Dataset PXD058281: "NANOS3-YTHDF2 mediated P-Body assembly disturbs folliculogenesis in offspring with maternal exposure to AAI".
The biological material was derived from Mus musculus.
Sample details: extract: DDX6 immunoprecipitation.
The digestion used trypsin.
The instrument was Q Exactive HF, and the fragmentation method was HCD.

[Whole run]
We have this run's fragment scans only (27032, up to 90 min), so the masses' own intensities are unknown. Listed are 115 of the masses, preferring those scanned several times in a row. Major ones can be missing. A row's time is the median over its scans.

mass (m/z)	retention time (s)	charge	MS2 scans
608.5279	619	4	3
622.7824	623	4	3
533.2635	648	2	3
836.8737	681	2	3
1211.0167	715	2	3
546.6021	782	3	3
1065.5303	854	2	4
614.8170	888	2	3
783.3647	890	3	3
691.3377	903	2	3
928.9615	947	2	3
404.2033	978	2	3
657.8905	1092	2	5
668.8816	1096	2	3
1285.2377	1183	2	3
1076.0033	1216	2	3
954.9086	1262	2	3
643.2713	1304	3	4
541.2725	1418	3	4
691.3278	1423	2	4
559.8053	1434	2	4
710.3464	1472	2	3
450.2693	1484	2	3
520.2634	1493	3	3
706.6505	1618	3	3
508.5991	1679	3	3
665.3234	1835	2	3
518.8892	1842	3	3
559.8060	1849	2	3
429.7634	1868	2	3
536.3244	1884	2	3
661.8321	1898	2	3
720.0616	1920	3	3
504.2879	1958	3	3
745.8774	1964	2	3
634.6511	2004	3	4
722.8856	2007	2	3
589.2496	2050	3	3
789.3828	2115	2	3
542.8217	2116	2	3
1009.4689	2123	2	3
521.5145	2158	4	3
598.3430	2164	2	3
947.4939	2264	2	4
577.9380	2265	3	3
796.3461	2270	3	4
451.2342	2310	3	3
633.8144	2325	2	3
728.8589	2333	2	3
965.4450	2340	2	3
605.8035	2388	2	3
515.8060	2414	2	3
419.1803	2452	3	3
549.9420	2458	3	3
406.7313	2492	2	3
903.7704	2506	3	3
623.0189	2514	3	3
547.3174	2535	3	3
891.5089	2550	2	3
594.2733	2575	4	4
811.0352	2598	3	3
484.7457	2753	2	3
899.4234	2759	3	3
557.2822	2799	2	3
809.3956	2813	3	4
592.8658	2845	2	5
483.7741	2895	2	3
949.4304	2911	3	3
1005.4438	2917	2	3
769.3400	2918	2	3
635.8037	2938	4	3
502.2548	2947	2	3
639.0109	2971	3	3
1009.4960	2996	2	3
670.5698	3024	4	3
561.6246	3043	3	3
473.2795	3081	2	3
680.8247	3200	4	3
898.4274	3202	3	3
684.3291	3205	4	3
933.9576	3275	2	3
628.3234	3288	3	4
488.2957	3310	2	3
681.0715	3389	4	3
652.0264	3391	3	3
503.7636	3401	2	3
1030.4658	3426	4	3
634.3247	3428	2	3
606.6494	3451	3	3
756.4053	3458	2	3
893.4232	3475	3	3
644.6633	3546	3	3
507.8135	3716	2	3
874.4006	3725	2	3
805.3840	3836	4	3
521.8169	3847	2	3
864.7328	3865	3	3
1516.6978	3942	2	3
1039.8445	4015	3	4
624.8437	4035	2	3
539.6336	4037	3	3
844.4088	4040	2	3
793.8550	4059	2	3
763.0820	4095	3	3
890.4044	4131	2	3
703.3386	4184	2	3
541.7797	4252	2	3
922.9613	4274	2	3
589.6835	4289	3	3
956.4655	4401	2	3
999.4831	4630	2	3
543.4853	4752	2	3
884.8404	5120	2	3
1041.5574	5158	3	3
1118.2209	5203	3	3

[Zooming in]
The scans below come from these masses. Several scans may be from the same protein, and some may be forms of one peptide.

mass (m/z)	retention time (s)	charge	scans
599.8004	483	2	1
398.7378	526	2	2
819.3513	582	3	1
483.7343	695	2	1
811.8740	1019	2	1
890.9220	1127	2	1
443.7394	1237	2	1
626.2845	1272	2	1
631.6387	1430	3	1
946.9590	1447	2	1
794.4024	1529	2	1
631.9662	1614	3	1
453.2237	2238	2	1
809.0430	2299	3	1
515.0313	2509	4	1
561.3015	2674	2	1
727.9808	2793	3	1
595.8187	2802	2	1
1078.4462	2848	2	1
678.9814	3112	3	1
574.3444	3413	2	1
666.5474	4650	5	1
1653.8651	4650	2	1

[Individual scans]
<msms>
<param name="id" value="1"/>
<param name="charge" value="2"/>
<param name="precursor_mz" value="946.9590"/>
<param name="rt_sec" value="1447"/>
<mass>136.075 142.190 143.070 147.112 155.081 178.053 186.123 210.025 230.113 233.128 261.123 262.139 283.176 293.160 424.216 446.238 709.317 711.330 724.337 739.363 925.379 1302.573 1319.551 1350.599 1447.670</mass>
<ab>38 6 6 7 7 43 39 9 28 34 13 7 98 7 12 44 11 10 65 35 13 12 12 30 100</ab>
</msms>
Peak assignments:
147.112 y1
262.139 y2
709.317 y6
925.379 y8
1350.599 y12
1447.670 y13
724.337 y13++
261.123 b2
446.238 b4
233.128 a2
155.081 int PG
186.123 int GK
230.113 int TQ
283.176 int PGK
424.216 int PPTQ
136.075 imm Y
Candidate sequences:
  YPGKPPTQVTDNGFEDK (90%)

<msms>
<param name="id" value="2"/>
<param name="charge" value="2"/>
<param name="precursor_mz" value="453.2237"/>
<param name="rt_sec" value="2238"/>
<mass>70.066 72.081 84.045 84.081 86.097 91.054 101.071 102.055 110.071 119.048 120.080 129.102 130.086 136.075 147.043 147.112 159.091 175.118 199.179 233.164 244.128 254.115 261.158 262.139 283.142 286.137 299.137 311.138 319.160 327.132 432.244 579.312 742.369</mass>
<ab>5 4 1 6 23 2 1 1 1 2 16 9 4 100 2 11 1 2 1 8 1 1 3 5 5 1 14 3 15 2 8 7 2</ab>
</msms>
Peak assignments:
147.112 y1
262.139 y2
319.160 y3
432.244 y4
579.312 y5
742.369 y6
327.132 b2
129.102 y1-H2O
130.086 y1-NH3
244.128 y2-H2O
299.137 a2
233.164 int FL-CO
261.158 int FL
283.142 int YF-CO
286.137 int LGD
311.138 int YF
84.081 imm K-NH3
86.097 imm L/I
120.080 imm F
136.075 imm Y
Candidate sequences:
  YYFLGDK (99%)

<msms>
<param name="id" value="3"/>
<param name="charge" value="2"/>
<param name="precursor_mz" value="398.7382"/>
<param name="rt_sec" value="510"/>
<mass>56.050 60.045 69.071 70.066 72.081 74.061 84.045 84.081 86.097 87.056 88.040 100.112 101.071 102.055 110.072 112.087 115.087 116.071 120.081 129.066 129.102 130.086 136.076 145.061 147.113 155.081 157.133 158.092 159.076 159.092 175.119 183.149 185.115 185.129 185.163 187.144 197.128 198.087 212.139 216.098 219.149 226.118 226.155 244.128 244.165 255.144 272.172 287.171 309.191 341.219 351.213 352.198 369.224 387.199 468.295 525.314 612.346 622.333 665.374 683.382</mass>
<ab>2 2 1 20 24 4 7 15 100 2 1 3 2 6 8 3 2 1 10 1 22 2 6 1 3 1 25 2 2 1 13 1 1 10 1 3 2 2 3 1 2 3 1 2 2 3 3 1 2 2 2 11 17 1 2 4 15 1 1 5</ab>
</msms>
Peak assignments:
175.119 y1
272.172 y2
369.224 y3
468.295 y4
216.098 b2
158.092 y1-NH3
255.144 y2-NH3
351.213 y3-H2O
352.198 y3-NH3
198.087 b2-H2O
60.045 a1
197.128 int VP
341.219 int QIV
70.066 imm P
72.081 imm V
84.045 imm Q-NH3
86.097 imm L/I
101.071 imm Q
112.087 imm R-NH3
Candidate sequences:
  SQIVPPR (99%)

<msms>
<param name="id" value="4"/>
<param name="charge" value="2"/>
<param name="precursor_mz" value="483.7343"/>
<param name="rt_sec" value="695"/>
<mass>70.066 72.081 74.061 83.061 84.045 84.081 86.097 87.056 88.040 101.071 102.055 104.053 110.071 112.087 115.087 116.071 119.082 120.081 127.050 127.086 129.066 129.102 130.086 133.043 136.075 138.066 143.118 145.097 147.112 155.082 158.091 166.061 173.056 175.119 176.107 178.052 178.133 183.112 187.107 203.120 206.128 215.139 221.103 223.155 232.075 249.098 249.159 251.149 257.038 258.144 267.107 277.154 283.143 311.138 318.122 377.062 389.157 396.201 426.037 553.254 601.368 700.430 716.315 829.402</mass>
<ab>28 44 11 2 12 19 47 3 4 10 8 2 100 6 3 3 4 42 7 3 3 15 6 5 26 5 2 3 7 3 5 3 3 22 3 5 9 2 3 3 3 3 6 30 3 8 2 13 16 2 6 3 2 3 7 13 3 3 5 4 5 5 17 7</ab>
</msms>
Peak assignments:
175.119 y1
553.254 y4
716.315 y5
829.402 y6
251.149 b2
158.091 y1-NH3
318.122 y2-NH3
389.157 y3-NH3
396.201 b3-H2O
223.155 a2
232.075 int AC[+57.0215]
249.159 int LY-CO
277.154 int LY
283.143 int YF-CO
311.138 int YF
86.097 imm L/I
110.071 imm H
112.087 imm R-NH3
120.081 imm F
133.043 imm C(cam)
136.075 imm Y
Candidate sequences:
  HLYFAC[+57.0215]R (98%)

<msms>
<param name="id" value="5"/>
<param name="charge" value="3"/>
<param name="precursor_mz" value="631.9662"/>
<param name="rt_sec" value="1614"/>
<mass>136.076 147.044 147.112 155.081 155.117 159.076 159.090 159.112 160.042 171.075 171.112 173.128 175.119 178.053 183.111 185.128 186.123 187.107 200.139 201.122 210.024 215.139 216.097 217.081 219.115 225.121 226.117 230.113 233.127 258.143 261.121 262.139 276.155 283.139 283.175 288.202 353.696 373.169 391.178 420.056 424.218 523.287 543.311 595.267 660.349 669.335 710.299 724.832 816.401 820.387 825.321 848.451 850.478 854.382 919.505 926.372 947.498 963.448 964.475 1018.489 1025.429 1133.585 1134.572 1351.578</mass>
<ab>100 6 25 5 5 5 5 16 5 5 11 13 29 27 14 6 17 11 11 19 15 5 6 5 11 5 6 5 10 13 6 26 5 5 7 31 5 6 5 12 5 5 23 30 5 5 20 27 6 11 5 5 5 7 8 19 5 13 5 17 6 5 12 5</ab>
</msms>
Compared with scan 1, the neutral mass is about 0.97 Da heavier. The peaks in common include scan 1's b2, y1 and y2. Moved by the same mass, divided by the ion's charge: scan 1's y6 to 710.299, y8 to 926.372, y12 to 1351.578, y13++ to 724.832.
Peak assignments:
147.112 y1
262.139 y2
391.178 y3
595.267 y5
710.299 y6
825.321 y7
926.372 y8
1025.429 y9
1351.578 y12
724.832 y13++
261.121 b2
373.169 y3-H2O
233.127 a2
283.175 int PGK
424.218 int PPTQ
523.287 int PPTQV
136.076 imm Y
Candidate sequences:
  YPGKPPTQVTDN[+0.9840]GFEDK (99%)

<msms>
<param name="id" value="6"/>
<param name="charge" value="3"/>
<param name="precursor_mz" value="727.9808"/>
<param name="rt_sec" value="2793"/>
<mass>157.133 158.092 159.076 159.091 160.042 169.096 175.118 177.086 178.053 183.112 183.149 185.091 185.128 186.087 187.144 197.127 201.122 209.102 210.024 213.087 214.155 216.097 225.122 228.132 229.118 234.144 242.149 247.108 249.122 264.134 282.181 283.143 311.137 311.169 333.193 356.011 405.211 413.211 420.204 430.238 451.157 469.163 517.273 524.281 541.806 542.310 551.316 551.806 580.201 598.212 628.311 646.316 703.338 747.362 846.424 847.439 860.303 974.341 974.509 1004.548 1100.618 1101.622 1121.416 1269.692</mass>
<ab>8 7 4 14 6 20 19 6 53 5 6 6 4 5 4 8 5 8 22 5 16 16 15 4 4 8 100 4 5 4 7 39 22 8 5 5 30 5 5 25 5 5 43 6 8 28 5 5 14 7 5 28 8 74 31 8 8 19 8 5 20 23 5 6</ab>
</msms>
Peak assignments:
175.118 y1
333.193 y3
430.238 y4
517.273 y5
646.316 y6
747.362 y7
846.424 y8
974.509 y9
469.163 b4
598.212 b5
860.303 b7
974.341 b8
1121.416 b9
158.092 y1-NH3
413.211 y4-NH3
628.311 y6-H2O
451.157 b4-H2O
580.201 b5-H2O
Candidate sequences:
  ESDHEFDNFSQVTESPTGR (99%)

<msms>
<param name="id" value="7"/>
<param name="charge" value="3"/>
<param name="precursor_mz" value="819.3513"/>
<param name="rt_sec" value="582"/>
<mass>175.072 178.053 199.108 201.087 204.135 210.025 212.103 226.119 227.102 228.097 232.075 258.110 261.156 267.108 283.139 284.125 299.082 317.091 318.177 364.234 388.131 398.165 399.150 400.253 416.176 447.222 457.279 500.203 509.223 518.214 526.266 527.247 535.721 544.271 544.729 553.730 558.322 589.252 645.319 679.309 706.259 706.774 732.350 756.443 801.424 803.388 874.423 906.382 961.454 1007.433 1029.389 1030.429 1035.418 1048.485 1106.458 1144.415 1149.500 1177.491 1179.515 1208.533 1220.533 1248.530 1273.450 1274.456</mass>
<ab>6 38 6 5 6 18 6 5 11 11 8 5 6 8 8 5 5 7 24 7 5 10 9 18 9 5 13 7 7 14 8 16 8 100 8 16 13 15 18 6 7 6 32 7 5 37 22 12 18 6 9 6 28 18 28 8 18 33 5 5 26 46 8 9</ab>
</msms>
Peak assignments:
261.156 y2
318.177 y3
447.222 y4
544.271 y5
645.319 y6
732.350 y7
803.388 y8
874.423 y9
961.454 y10
1048.485 y11
1208.533 y12
175.072 b2
906.382 b8
1035.418 b9
518.214 b9++
1106.458 b10
553.730 b10++
1177.491 b11
589.252 b11++
1248.530 b12
526.266 y5-H2O
527.247 y5-NH3
258.110 b3-H2O
544.729 b10-H2O++
1149.500 a11
1220.533 a12
199.108 int TP
201.087 int EA
227.102 int PE
232.075 int AC[+57.0215]
284.125 int PEG
398.165 int PEGN
Candidate sequences:
  SSTEDRTEEAAAC[+57.0215]SSAASTPEGNK (99%)

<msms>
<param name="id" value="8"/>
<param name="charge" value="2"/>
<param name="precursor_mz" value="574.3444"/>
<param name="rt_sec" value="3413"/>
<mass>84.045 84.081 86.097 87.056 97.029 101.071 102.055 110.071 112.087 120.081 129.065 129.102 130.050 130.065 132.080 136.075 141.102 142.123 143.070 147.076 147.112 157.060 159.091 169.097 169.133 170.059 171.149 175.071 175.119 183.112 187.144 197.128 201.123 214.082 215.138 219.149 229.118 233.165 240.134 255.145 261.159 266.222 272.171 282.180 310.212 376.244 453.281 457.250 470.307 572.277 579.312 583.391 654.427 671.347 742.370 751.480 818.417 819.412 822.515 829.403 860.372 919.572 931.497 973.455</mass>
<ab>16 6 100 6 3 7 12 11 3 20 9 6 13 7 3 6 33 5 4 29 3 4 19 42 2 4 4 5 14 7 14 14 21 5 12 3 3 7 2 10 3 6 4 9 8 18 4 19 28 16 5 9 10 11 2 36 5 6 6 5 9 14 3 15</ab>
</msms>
Peak assignments:
175.119 y1
470.307 y4
583.391 y5
654.427 y6
751.480 y7
376.244 y7++
822.515 y8
919.572 y9
229.118 b2
453.281 y4-NH3
102.055 a1
201.123 a2
240.134 int APA
282.180 int PAL
310.212 int LPV
84.045 imm E-H2O
86.097 imm L/I
112.087 imm R-NH3
Candidate sequences:
  EVPAPALPVVR (99%)

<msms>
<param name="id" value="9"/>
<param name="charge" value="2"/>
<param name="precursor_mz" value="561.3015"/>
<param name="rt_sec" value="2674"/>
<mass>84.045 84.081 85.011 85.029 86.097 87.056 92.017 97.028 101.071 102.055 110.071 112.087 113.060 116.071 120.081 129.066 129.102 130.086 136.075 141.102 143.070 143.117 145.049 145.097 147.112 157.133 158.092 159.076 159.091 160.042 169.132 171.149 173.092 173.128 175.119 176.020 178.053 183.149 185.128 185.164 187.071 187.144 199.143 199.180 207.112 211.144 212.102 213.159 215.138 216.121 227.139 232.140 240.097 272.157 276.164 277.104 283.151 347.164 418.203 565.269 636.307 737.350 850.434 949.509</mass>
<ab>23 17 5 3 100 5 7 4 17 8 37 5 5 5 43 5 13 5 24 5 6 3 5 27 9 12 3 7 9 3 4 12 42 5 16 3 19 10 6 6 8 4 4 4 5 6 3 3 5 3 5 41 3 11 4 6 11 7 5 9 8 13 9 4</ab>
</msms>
Peak assignments:
175.119 y1
276.164 y2
636.307 y5
737.350 y6
850.434 y7
215.138 b2
272.157 b3
158.092 y1-NH3
187.144 a2
86.097 imm L/I
87.056 imm N
112.087 imm R-NH3
Candidate sequences:
  TLGLTVNM[+15.9949]TR (99%)

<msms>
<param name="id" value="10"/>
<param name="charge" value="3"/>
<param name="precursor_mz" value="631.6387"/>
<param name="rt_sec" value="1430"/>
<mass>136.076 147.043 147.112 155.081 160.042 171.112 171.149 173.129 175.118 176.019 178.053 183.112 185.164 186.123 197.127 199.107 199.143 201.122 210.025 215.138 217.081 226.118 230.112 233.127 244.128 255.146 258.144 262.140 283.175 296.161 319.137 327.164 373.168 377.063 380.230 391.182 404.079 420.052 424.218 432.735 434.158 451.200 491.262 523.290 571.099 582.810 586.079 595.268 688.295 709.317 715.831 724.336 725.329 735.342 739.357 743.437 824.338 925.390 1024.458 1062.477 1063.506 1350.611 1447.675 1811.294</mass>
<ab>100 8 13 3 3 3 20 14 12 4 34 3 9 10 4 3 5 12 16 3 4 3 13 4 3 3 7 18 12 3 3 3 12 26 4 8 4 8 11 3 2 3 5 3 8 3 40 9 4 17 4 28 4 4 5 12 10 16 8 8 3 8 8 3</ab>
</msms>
The same neutral mass as scan 1, in a different charge state and at about the same time. Shared peaks include scan 1's y1, y2, y6, y8, y12, y13 and y13++.
Peak assignments:
147.112 y1
262.140 y2
391.182 y3
595.268 y5
709.317 y6
824.338 y7
925.390 y8
1024.458 y9
1350.611 y12
1447.675 y13
724.336 y13++
244.128 y2-H2O
373.168 y3-H2O
715.831 y13-NH3++
233.127 a2
155.081 int PG
171.112 int PT-CO
173.129 int VT-CO
183.112 int VT-H2O
186.123 int GK
199.107 int PT
201.122 int VT
217.081 int TD
230.112 int TQ
283.175 int PGK
296.161 int PPT
319.137 int NGF
327.164 int PTQ
380.230 int PGKP
424.218 int PPTQ
523.290 int PPTQV
136.076 imm Y
Candidate sequences:
  YPGKPPTQVTDNGFEDK (99%)

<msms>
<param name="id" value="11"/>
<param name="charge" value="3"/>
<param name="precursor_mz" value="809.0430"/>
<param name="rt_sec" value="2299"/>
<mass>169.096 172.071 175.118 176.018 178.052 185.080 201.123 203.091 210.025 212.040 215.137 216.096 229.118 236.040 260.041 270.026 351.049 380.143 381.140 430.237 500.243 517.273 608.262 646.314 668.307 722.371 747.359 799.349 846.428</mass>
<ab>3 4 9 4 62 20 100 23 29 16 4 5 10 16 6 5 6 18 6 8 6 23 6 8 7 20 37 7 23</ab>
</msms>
Peak assignments:
175.118 y1
430.237 y4
517.273 y5
646.314 y6
747.359 y7
846.428 y8
608.262 b10++
500.243 y5-NH3
Candidate sequences:
  LKESDHEFDNFSQVTESPTGR via the M+2 peak (90%)

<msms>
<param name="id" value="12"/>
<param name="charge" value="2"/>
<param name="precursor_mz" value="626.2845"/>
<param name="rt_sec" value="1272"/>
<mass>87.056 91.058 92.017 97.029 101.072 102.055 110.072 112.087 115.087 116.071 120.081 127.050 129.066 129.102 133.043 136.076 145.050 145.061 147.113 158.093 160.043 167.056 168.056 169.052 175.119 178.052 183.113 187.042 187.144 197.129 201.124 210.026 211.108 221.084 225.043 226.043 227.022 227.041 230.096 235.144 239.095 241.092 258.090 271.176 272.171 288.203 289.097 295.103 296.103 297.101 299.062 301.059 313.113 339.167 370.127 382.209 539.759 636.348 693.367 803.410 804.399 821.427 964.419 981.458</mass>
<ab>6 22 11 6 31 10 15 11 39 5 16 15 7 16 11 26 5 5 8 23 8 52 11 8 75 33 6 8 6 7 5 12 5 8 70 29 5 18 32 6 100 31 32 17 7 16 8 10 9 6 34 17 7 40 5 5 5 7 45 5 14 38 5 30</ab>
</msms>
Peak assignments:
175.119 y1
288.203 y2
636.348 y5
693.367 y6
821.427 y7
981.458 y8
539.759 y9++
158.093 y1-NH3
271.176 y2-NH3
803.410 y7-H2O
804.399 y7-NH3
145.061 a2
87.056 imm N
101.072 imm Q
112.087 imm R-NH3
120.081 imm F
133.043 imm C(cam)
Candidate sequences:
  GDPC[+57.0215]QGSNFLR via the M+1 peak (99%)

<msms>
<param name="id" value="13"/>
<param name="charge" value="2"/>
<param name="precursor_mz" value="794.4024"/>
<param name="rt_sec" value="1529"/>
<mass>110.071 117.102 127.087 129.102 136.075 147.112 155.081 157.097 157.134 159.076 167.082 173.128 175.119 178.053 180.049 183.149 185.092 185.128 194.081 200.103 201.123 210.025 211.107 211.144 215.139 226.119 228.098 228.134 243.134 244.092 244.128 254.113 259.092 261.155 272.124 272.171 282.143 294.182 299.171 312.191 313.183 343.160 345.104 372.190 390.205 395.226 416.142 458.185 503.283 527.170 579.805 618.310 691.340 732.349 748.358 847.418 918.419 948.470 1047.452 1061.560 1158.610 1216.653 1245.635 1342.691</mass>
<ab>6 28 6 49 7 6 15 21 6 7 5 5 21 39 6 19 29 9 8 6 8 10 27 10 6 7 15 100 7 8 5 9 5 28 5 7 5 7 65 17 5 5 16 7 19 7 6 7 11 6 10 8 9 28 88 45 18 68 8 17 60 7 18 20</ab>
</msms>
Peak assignments:
175.119 y1
390.205 y3
691.340 y6
748.358 y7
847.418 y8
948.470 y9
1061.560 y10
1158.610 y11
579.805 y11++
1245.635 y12
1342.691 y13
159.076 b2
343.160 b4
228.098 b3-H2O
254.113 int SSP-H2O
272.124 int SSP
282.143 int PSP
294.182 int PLT-H2O
312.191 int PLT
395.226 int PSPL
Candidate sequences:
  ASSPSPLTVGTAESQR (99%)
Likely interfering peptide: VQALEEANNDLENK [z=2] - y1 147.112, b2 228.134, y2 261.155, b3 299.171, y4 503.283, y5 618.310, y6 732.349

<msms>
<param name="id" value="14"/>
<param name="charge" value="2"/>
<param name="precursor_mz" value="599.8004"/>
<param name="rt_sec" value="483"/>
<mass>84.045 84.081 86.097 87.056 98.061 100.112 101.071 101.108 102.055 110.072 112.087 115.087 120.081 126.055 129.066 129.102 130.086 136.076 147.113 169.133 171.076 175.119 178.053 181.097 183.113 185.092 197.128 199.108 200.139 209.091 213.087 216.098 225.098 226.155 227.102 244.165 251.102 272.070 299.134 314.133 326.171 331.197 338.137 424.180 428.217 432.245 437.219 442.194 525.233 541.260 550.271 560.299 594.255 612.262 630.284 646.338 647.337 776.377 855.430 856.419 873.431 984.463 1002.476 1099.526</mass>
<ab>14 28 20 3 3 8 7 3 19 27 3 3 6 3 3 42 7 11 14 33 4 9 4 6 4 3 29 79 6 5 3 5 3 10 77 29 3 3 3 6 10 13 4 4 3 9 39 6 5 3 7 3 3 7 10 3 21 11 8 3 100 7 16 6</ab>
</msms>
Peak assignments:
147.113 y1
244.165 y2
331.197 y3
432.245 y4
560.299 y5
647.337 y6
776.377 y7
873.431 y8
437.219 y8++
1002.476 y9
1099.526 y10
550.271 y10++
197.128 b2
326.171 b3
129.102 y1-H2O
130.086 y1-NH3
226.155 y2-H2O
428.217 y8-H2O++
984.463 y9-H2O
541.260 y10-H2O++
169.133 a2
185.092 int SP
199.108 int PE-CO
209.091 int PE-H2O
216.098 int SQ
227.102 int PE
314.133 int PES
442.194 int PESQ
84.045 imm E-H2O
84.081 imm K-NH3
101.071 imm Q
101.108 imm K
102.055 imm E
Candidate sequences:
  VPEPESQTSPK (99%)

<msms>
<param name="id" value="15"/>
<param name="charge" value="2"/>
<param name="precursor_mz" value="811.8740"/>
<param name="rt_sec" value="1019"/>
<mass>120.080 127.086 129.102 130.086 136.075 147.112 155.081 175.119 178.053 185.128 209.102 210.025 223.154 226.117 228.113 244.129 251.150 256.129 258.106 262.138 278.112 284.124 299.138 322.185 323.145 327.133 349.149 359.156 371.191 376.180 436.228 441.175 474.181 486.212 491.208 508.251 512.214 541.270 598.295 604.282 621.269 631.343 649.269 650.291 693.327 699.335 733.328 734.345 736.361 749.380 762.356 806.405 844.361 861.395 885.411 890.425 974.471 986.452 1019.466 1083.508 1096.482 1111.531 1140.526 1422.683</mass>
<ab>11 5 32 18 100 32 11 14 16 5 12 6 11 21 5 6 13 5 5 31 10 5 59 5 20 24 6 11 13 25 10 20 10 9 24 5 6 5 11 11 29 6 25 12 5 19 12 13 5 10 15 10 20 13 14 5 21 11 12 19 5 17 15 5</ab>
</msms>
Peak assignments:
147.112 y1
262.138 y2
376.180 y3
491.208 y4
604.282 y5
733.328 y6
861.395 y7
974.471 y8
1111.531 y9
327.133 b2
441.175 b3
512.214 b4
649.269 b5
762.356 b6
890.425 b7
1019.466 b8
129.102 y1-H2O
130.086 y1-NH3
244.129 y2-H2O
359.156 y3-NH3
474.181 y4-NH3
844.361 y7-NH3
299.138 a2
209.102 int AH
223.154 int HI-CO
251.150 int HI
258.106 int QE
278.112 int YN
322.185 int AHI
323.145 int NAH
349.149 int YNA
371.191 int IQE
436.228 int NAHI
508.251 int HIQE
136.075 imm Y
Candidate sequences:
  YYNAHIQEIDNDK (99%)

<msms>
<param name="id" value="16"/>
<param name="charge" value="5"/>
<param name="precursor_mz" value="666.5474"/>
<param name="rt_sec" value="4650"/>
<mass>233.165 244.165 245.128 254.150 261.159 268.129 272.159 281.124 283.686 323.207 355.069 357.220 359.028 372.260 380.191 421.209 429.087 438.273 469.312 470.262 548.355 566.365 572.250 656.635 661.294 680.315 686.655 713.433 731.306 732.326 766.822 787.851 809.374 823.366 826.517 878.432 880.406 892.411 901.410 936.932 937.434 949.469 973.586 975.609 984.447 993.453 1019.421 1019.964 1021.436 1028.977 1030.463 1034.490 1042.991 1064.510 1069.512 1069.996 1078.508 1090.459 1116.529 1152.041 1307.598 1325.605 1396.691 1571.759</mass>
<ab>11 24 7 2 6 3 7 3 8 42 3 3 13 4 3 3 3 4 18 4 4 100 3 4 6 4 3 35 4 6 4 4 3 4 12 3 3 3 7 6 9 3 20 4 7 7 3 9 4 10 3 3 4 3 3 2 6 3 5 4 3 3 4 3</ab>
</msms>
Peak assignments:
244.165 y2
372.260 y3
469.312 y4
566.365 y5
283.686 y5++
713.433 y6
357.220 y6++
826.517 y7
973.586 y8
272.159 b3
254.150 b3-H2O
233.165 int FI-CO
245.128 int FP
261.159 int FI
323.207 int PPK
661.294 int PSTC[+57.0215]SK
Candidate sequences:
  TVAPSTC[+57.0215]SKPTC[+57.0215]PPPELLGGPSVFIFPPKPK, carrying a sodium ion in place of a proton (+21.982 Da) at an undetermined site (40%)
  none of these (60%)

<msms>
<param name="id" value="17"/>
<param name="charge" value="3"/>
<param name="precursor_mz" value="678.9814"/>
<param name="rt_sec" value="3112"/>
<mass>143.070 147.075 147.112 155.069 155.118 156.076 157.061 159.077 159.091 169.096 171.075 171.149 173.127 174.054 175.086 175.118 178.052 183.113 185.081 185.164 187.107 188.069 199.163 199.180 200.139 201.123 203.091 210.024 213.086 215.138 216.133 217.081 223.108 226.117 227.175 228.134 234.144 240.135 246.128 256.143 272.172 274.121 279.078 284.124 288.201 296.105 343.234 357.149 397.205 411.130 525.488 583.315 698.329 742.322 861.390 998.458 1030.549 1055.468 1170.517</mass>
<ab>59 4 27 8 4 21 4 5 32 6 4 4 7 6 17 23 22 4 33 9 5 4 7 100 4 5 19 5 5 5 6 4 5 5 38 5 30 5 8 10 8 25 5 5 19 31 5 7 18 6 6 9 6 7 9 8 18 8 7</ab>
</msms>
Peak assignments:
147.112 y1
234.144 y2
397.205 y3
583.315 y5
698.329 y6
861.390 y7
998.458 y8
1055.468 y9
1170.517 y10
227.175 b2
216.133 y2-H2O
199.180 a2
411.130 int C[+57.0215]YS
Candidate sequences:
  IILC[+57.0215]YSNN[+0.9840]GHYDSVYSK via the M+1 peak (80%)
  IILC[+57.0215]YSN[+0.9840]NGHYDSVYSK via the M+1 peak (5%)

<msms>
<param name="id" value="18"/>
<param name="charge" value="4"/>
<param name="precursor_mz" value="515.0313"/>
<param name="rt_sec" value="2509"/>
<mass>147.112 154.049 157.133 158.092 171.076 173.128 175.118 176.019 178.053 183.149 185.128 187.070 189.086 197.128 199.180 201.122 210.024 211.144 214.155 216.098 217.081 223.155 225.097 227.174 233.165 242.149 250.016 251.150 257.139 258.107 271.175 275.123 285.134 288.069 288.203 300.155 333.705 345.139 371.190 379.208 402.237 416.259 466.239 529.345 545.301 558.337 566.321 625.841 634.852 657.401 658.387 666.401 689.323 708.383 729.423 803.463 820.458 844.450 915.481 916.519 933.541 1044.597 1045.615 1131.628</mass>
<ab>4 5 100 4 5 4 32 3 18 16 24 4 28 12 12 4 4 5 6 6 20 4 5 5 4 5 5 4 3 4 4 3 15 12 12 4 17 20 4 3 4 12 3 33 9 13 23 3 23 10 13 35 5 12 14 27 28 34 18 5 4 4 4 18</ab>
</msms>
Peak assignments:
175.118 y1
288.203 y2
416.259 y3
529.345 y4
666.401 y5
333.705 y5++
803.463 y6
402.237 y6++
1044.597 y8
1131.628 y9
566.321 y9++
634.852 y10++
708.383 y11++
185.128 b2
158.092 y1-NH3
271.175 y2-NH3
625.841 y10-H2O++
157.133 a2
173.128 int IS-CO
189.086 int SE-CO
201.122 int IS
214.155 int QL-CO
216.098 int SQ
217.081 int SE
223.155 int IH-CO
225.097 int HS
242.149 int QL
251.150 int IH
257.139 int FH-CO
258.107 int EQ
275.123 int HH
285.134 int FH
345.139 int SEQ
371.190 int EQL
379.208 int QIH
466.239 int HSQI
Candidate sequences:
  AISEQLFHSQIHHLQIR (99%)

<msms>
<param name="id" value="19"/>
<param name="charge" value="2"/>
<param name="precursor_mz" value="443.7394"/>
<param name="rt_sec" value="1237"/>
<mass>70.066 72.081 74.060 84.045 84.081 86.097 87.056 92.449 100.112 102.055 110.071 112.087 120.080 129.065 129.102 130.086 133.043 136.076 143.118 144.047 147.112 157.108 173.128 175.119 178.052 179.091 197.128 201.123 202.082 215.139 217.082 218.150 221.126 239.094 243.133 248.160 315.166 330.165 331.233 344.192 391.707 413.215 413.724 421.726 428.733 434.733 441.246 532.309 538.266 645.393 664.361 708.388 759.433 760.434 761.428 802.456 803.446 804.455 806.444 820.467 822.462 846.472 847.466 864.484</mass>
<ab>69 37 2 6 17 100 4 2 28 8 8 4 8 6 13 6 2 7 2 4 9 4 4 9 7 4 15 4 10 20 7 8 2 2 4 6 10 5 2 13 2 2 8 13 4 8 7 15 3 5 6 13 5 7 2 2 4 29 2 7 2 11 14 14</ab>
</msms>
Peak assignments:
175.119 y1
315.166 b3
157.108 y1-H2O
413.215 y4-NH3
434.733 parent-H2O++
70.066 imm P
74.060 imm T
84.045 imm E-H2O
84.081 imm K-NH3
102.055 imm E
112.087 imm R-NH3
Candidate sequences:
  KEGAAGTPR (40%)
  none of these (60%)

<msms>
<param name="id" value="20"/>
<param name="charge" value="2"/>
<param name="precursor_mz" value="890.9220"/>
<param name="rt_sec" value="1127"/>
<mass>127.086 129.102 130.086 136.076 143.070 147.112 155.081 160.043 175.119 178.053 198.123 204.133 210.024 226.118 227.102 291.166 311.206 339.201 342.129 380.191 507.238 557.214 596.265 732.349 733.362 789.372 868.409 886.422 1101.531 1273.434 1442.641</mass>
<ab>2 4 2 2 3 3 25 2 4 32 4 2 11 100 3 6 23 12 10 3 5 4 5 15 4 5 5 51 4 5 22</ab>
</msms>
Peak assignments:
147.112 y1
204.133 y2
291.166 y3
507.238 y5
732.349 y7
789.372 y8
886.422 y9
1442.641 y14
155.081 b2
226.118 b3
339.201 b4
129.102 y1-H2O
130.086 y1-NH3
868.409 y9-H2O
127.086 a2
198.123 a3
311.206 a4
227.102 int PE
342.129 int PED
380.191 int PGPQ
596.265 int PGPQTD
Candidate sequences:
  PGALPEDTNPGPQTDSGK (99%)

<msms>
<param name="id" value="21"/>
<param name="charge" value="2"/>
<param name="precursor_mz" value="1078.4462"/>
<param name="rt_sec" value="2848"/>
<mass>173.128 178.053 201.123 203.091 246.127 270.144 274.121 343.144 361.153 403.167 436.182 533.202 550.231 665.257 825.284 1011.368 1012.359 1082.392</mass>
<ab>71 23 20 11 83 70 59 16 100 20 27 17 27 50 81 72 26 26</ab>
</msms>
Peak assignments:
436.182 y3
550.231 y4
665.257 y5
825.284 y6
1011.368 y7
1082.392 y8
201.123 b2
361.153 b3
533.202 y4-NH3
343.144 b3-H2O
173.128 a2
246.127 int IC[+57.0215]-CO
274.121 int IC[+57.0215]
Candidate sequences:
  SIC[+57.0215]LEQNTQAWC[+57.0215]DNC[+57.0215]EK (99%)

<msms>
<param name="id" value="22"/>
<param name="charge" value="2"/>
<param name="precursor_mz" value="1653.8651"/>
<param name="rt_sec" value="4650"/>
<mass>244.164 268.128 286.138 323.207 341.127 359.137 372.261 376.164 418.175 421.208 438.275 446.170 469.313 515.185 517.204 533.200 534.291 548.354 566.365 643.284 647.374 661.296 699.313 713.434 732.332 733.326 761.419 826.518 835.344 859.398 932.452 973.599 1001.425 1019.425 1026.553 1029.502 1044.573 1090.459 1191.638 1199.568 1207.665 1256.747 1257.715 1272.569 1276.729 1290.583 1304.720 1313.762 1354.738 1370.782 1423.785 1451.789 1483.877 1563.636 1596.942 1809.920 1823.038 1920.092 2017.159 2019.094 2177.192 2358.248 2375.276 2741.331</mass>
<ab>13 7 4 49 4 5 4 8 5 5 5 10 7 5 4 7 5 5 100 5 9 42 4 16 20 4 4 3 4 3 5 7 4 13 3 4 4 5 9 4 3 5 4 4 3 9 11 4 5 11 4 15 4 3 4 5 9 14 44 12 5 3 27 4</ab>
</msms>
Peak assignments:
244.164 y2
372.261 y3
469.313 y4
566.365 y5
713.434 y6
826.518 y7
973.599 y8
1256.747 y11
1313.762 y12
1370.782 y13
1483.877 y14
1596.942 y15
1823.038 y17
1920.092 y18
2017.159 y19
2177.192 y20
2375.276 y22
932.452 b9
1029.502 b10
1290.583 b12
2741.331 b26
2358.248 y22-NH3
699.313 b7-H2O
1272.569 b12-H2O
268.128 int PST-H2O
286.138 int PST
323.207 int PPK
341.127 int PTC[+57.0215]-H2O
359.137 int PTC[+57.0215]
376.164 int C[+57.0215]SK
421.208 int PPPE
446.170 int PSTC[+57.0215]
533.200 int PSTC[+57.0215]S
534.291 int PPPEL
647.374 int PPPELL
661.296 int PSTC[+57.0215]SK
Candidate sequences:
  TVAPSTC[+57.0215]SKPTC[+57.0215]PPPELLGGPSVFIFPPKPK (99%)

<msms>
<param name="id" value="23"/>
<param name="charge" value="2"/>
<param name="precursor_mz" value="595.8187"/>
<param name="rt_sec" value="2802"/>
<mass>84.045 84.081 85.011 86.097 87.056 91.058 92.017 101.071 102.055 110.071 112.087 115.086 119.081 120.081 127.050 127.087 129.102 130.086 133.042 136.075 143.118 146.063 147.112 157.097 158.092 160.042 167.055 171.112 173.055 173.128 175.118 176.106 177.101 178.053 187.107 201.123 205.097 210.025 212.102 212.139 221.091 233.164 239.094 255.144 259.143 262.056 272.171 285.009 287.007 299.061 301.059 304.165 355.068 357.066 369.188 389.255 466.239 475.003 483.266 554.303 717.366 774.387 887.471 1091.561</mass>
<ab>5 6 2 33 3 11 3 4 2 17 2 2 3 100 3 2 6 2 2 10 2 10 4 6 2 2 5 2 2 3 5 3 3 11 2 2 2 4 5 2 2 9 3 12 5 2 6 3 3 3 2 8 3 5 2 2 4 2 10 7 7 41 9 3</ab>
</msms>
Peak assignments:
175.118 y1
272.171 y2
483.266 y4
554.303 y5
717.366 y6
774.387 y7
887.471 y8
1091.561 y10
157.097 b2
304.165 b3
158.092 y1-NH3
255.144 y2-NH3
369.188 y3-NH3
466.239 y4-NH3
129.102 a2
143.118 int IG-CO
171.112 int IG
177.101 int GF-CO
205.097 int GF
212.102 int PN
221.091 int GY
86.097 imm L/I
87.056 imm N
112.087 imm R-NH3
120.081 imm F
136.075 imm Y
Candidate sequences:
  VGFIGYAPNPR (99%)

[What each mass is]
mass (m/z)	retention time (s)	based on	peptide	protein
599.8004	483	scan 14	VPEPESQTSPK	Pan2
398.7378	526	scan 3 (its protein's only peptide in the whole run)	SQIVPPR	Exd1 (rests on one peptide)
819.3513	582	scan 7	SSTEDRTEEAAAC[+57.0215]SSAASTPEGNK	Alg13
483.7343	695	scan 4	HLYFAC[+57.0215]R	Glg1
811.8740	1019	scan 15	YYNAHIQEIDNDK	Alg13
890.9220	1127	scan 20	PGALPEDTNPGPQTDSGK	Arid1b
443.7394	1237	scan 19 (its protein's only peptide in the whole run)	KEGAAGTPR (only a guess)	Necap2, if the peptide is right (rests on one peptide)
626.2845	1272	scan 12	GDPC[+57.0215]QGSNFLR via the M+1 peak	Pan2
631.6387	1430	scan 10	YPGKPPTQVTDNGFEDK	Alg13
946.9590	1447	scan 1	YPGKPPTQVTDNGFEDK	Alg13
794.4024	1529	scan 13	ASSPSPLTVGTAESQR	Dcp1a
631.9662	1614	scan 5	YPGKPPTQVTDN[+0.9840]GFEDK	Alg13
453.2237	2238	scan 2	YYFLGDK	Alg13
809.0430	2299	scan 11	LKESDHEFDNFSQVTESPTGR via the M+2 peak	Pan2
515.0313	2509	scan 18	AISEQLFHSQIHHLQIR	Alg13
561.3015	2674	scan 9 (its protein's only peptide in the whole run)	TLGLTVNM[+15.9949]TR	Usp47 (rests on one peptide)
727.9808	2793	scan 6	ESDHEFDNFSQVTESPTGR	Pan2
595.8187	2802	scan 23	VGFIGYAPNPR	Pan2
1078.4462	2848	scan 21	SIC[+57.0215]LEQNTQAWC[+57.0215]DNC[+57.0215]EK	Pan2
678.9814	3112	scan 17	IILC[+57.0215]YSNN[+0.9840]GHYDSVYSK via the M+1 peak (uncertain)	Alg13
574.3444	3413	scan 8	EVPAPALPVVR	Usp39
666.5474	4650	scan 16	TVAPSTC[+57.0215]SKPTC[+57.0215]PPPELLGGPSVFIFPPKPK with a sodium ion in place of a proton (+21.982 Da); the site is not settled (only a guess)	-
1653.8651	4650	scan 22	TVAPSTC[+57.0215]SKPTC[+57.0215]PPPELLGGPSVFIFPPKPK	-

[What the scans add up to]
- Scans 1, 2, 5, 7, 10, 15, 17 and 18: 6 peptides of UDP-N-acetylglucosamine transferase subunit ALG13 (Alg13, Q9D8C3). These scans cover residues 240-256, 313-346, 406-429, 486-492 and 503-515 of its 1166 residues.
- Scans 6, 11, 12, 14, 21 and 23: 6 peptides of PAN2-PAN3 deadenylation complex catalytic subunit Pan2 (Pan2, Q8BGF7). These scans cover residues 437-447, 458-478, 571-581, 702-718 and 1180-1190 of its 1200 residues.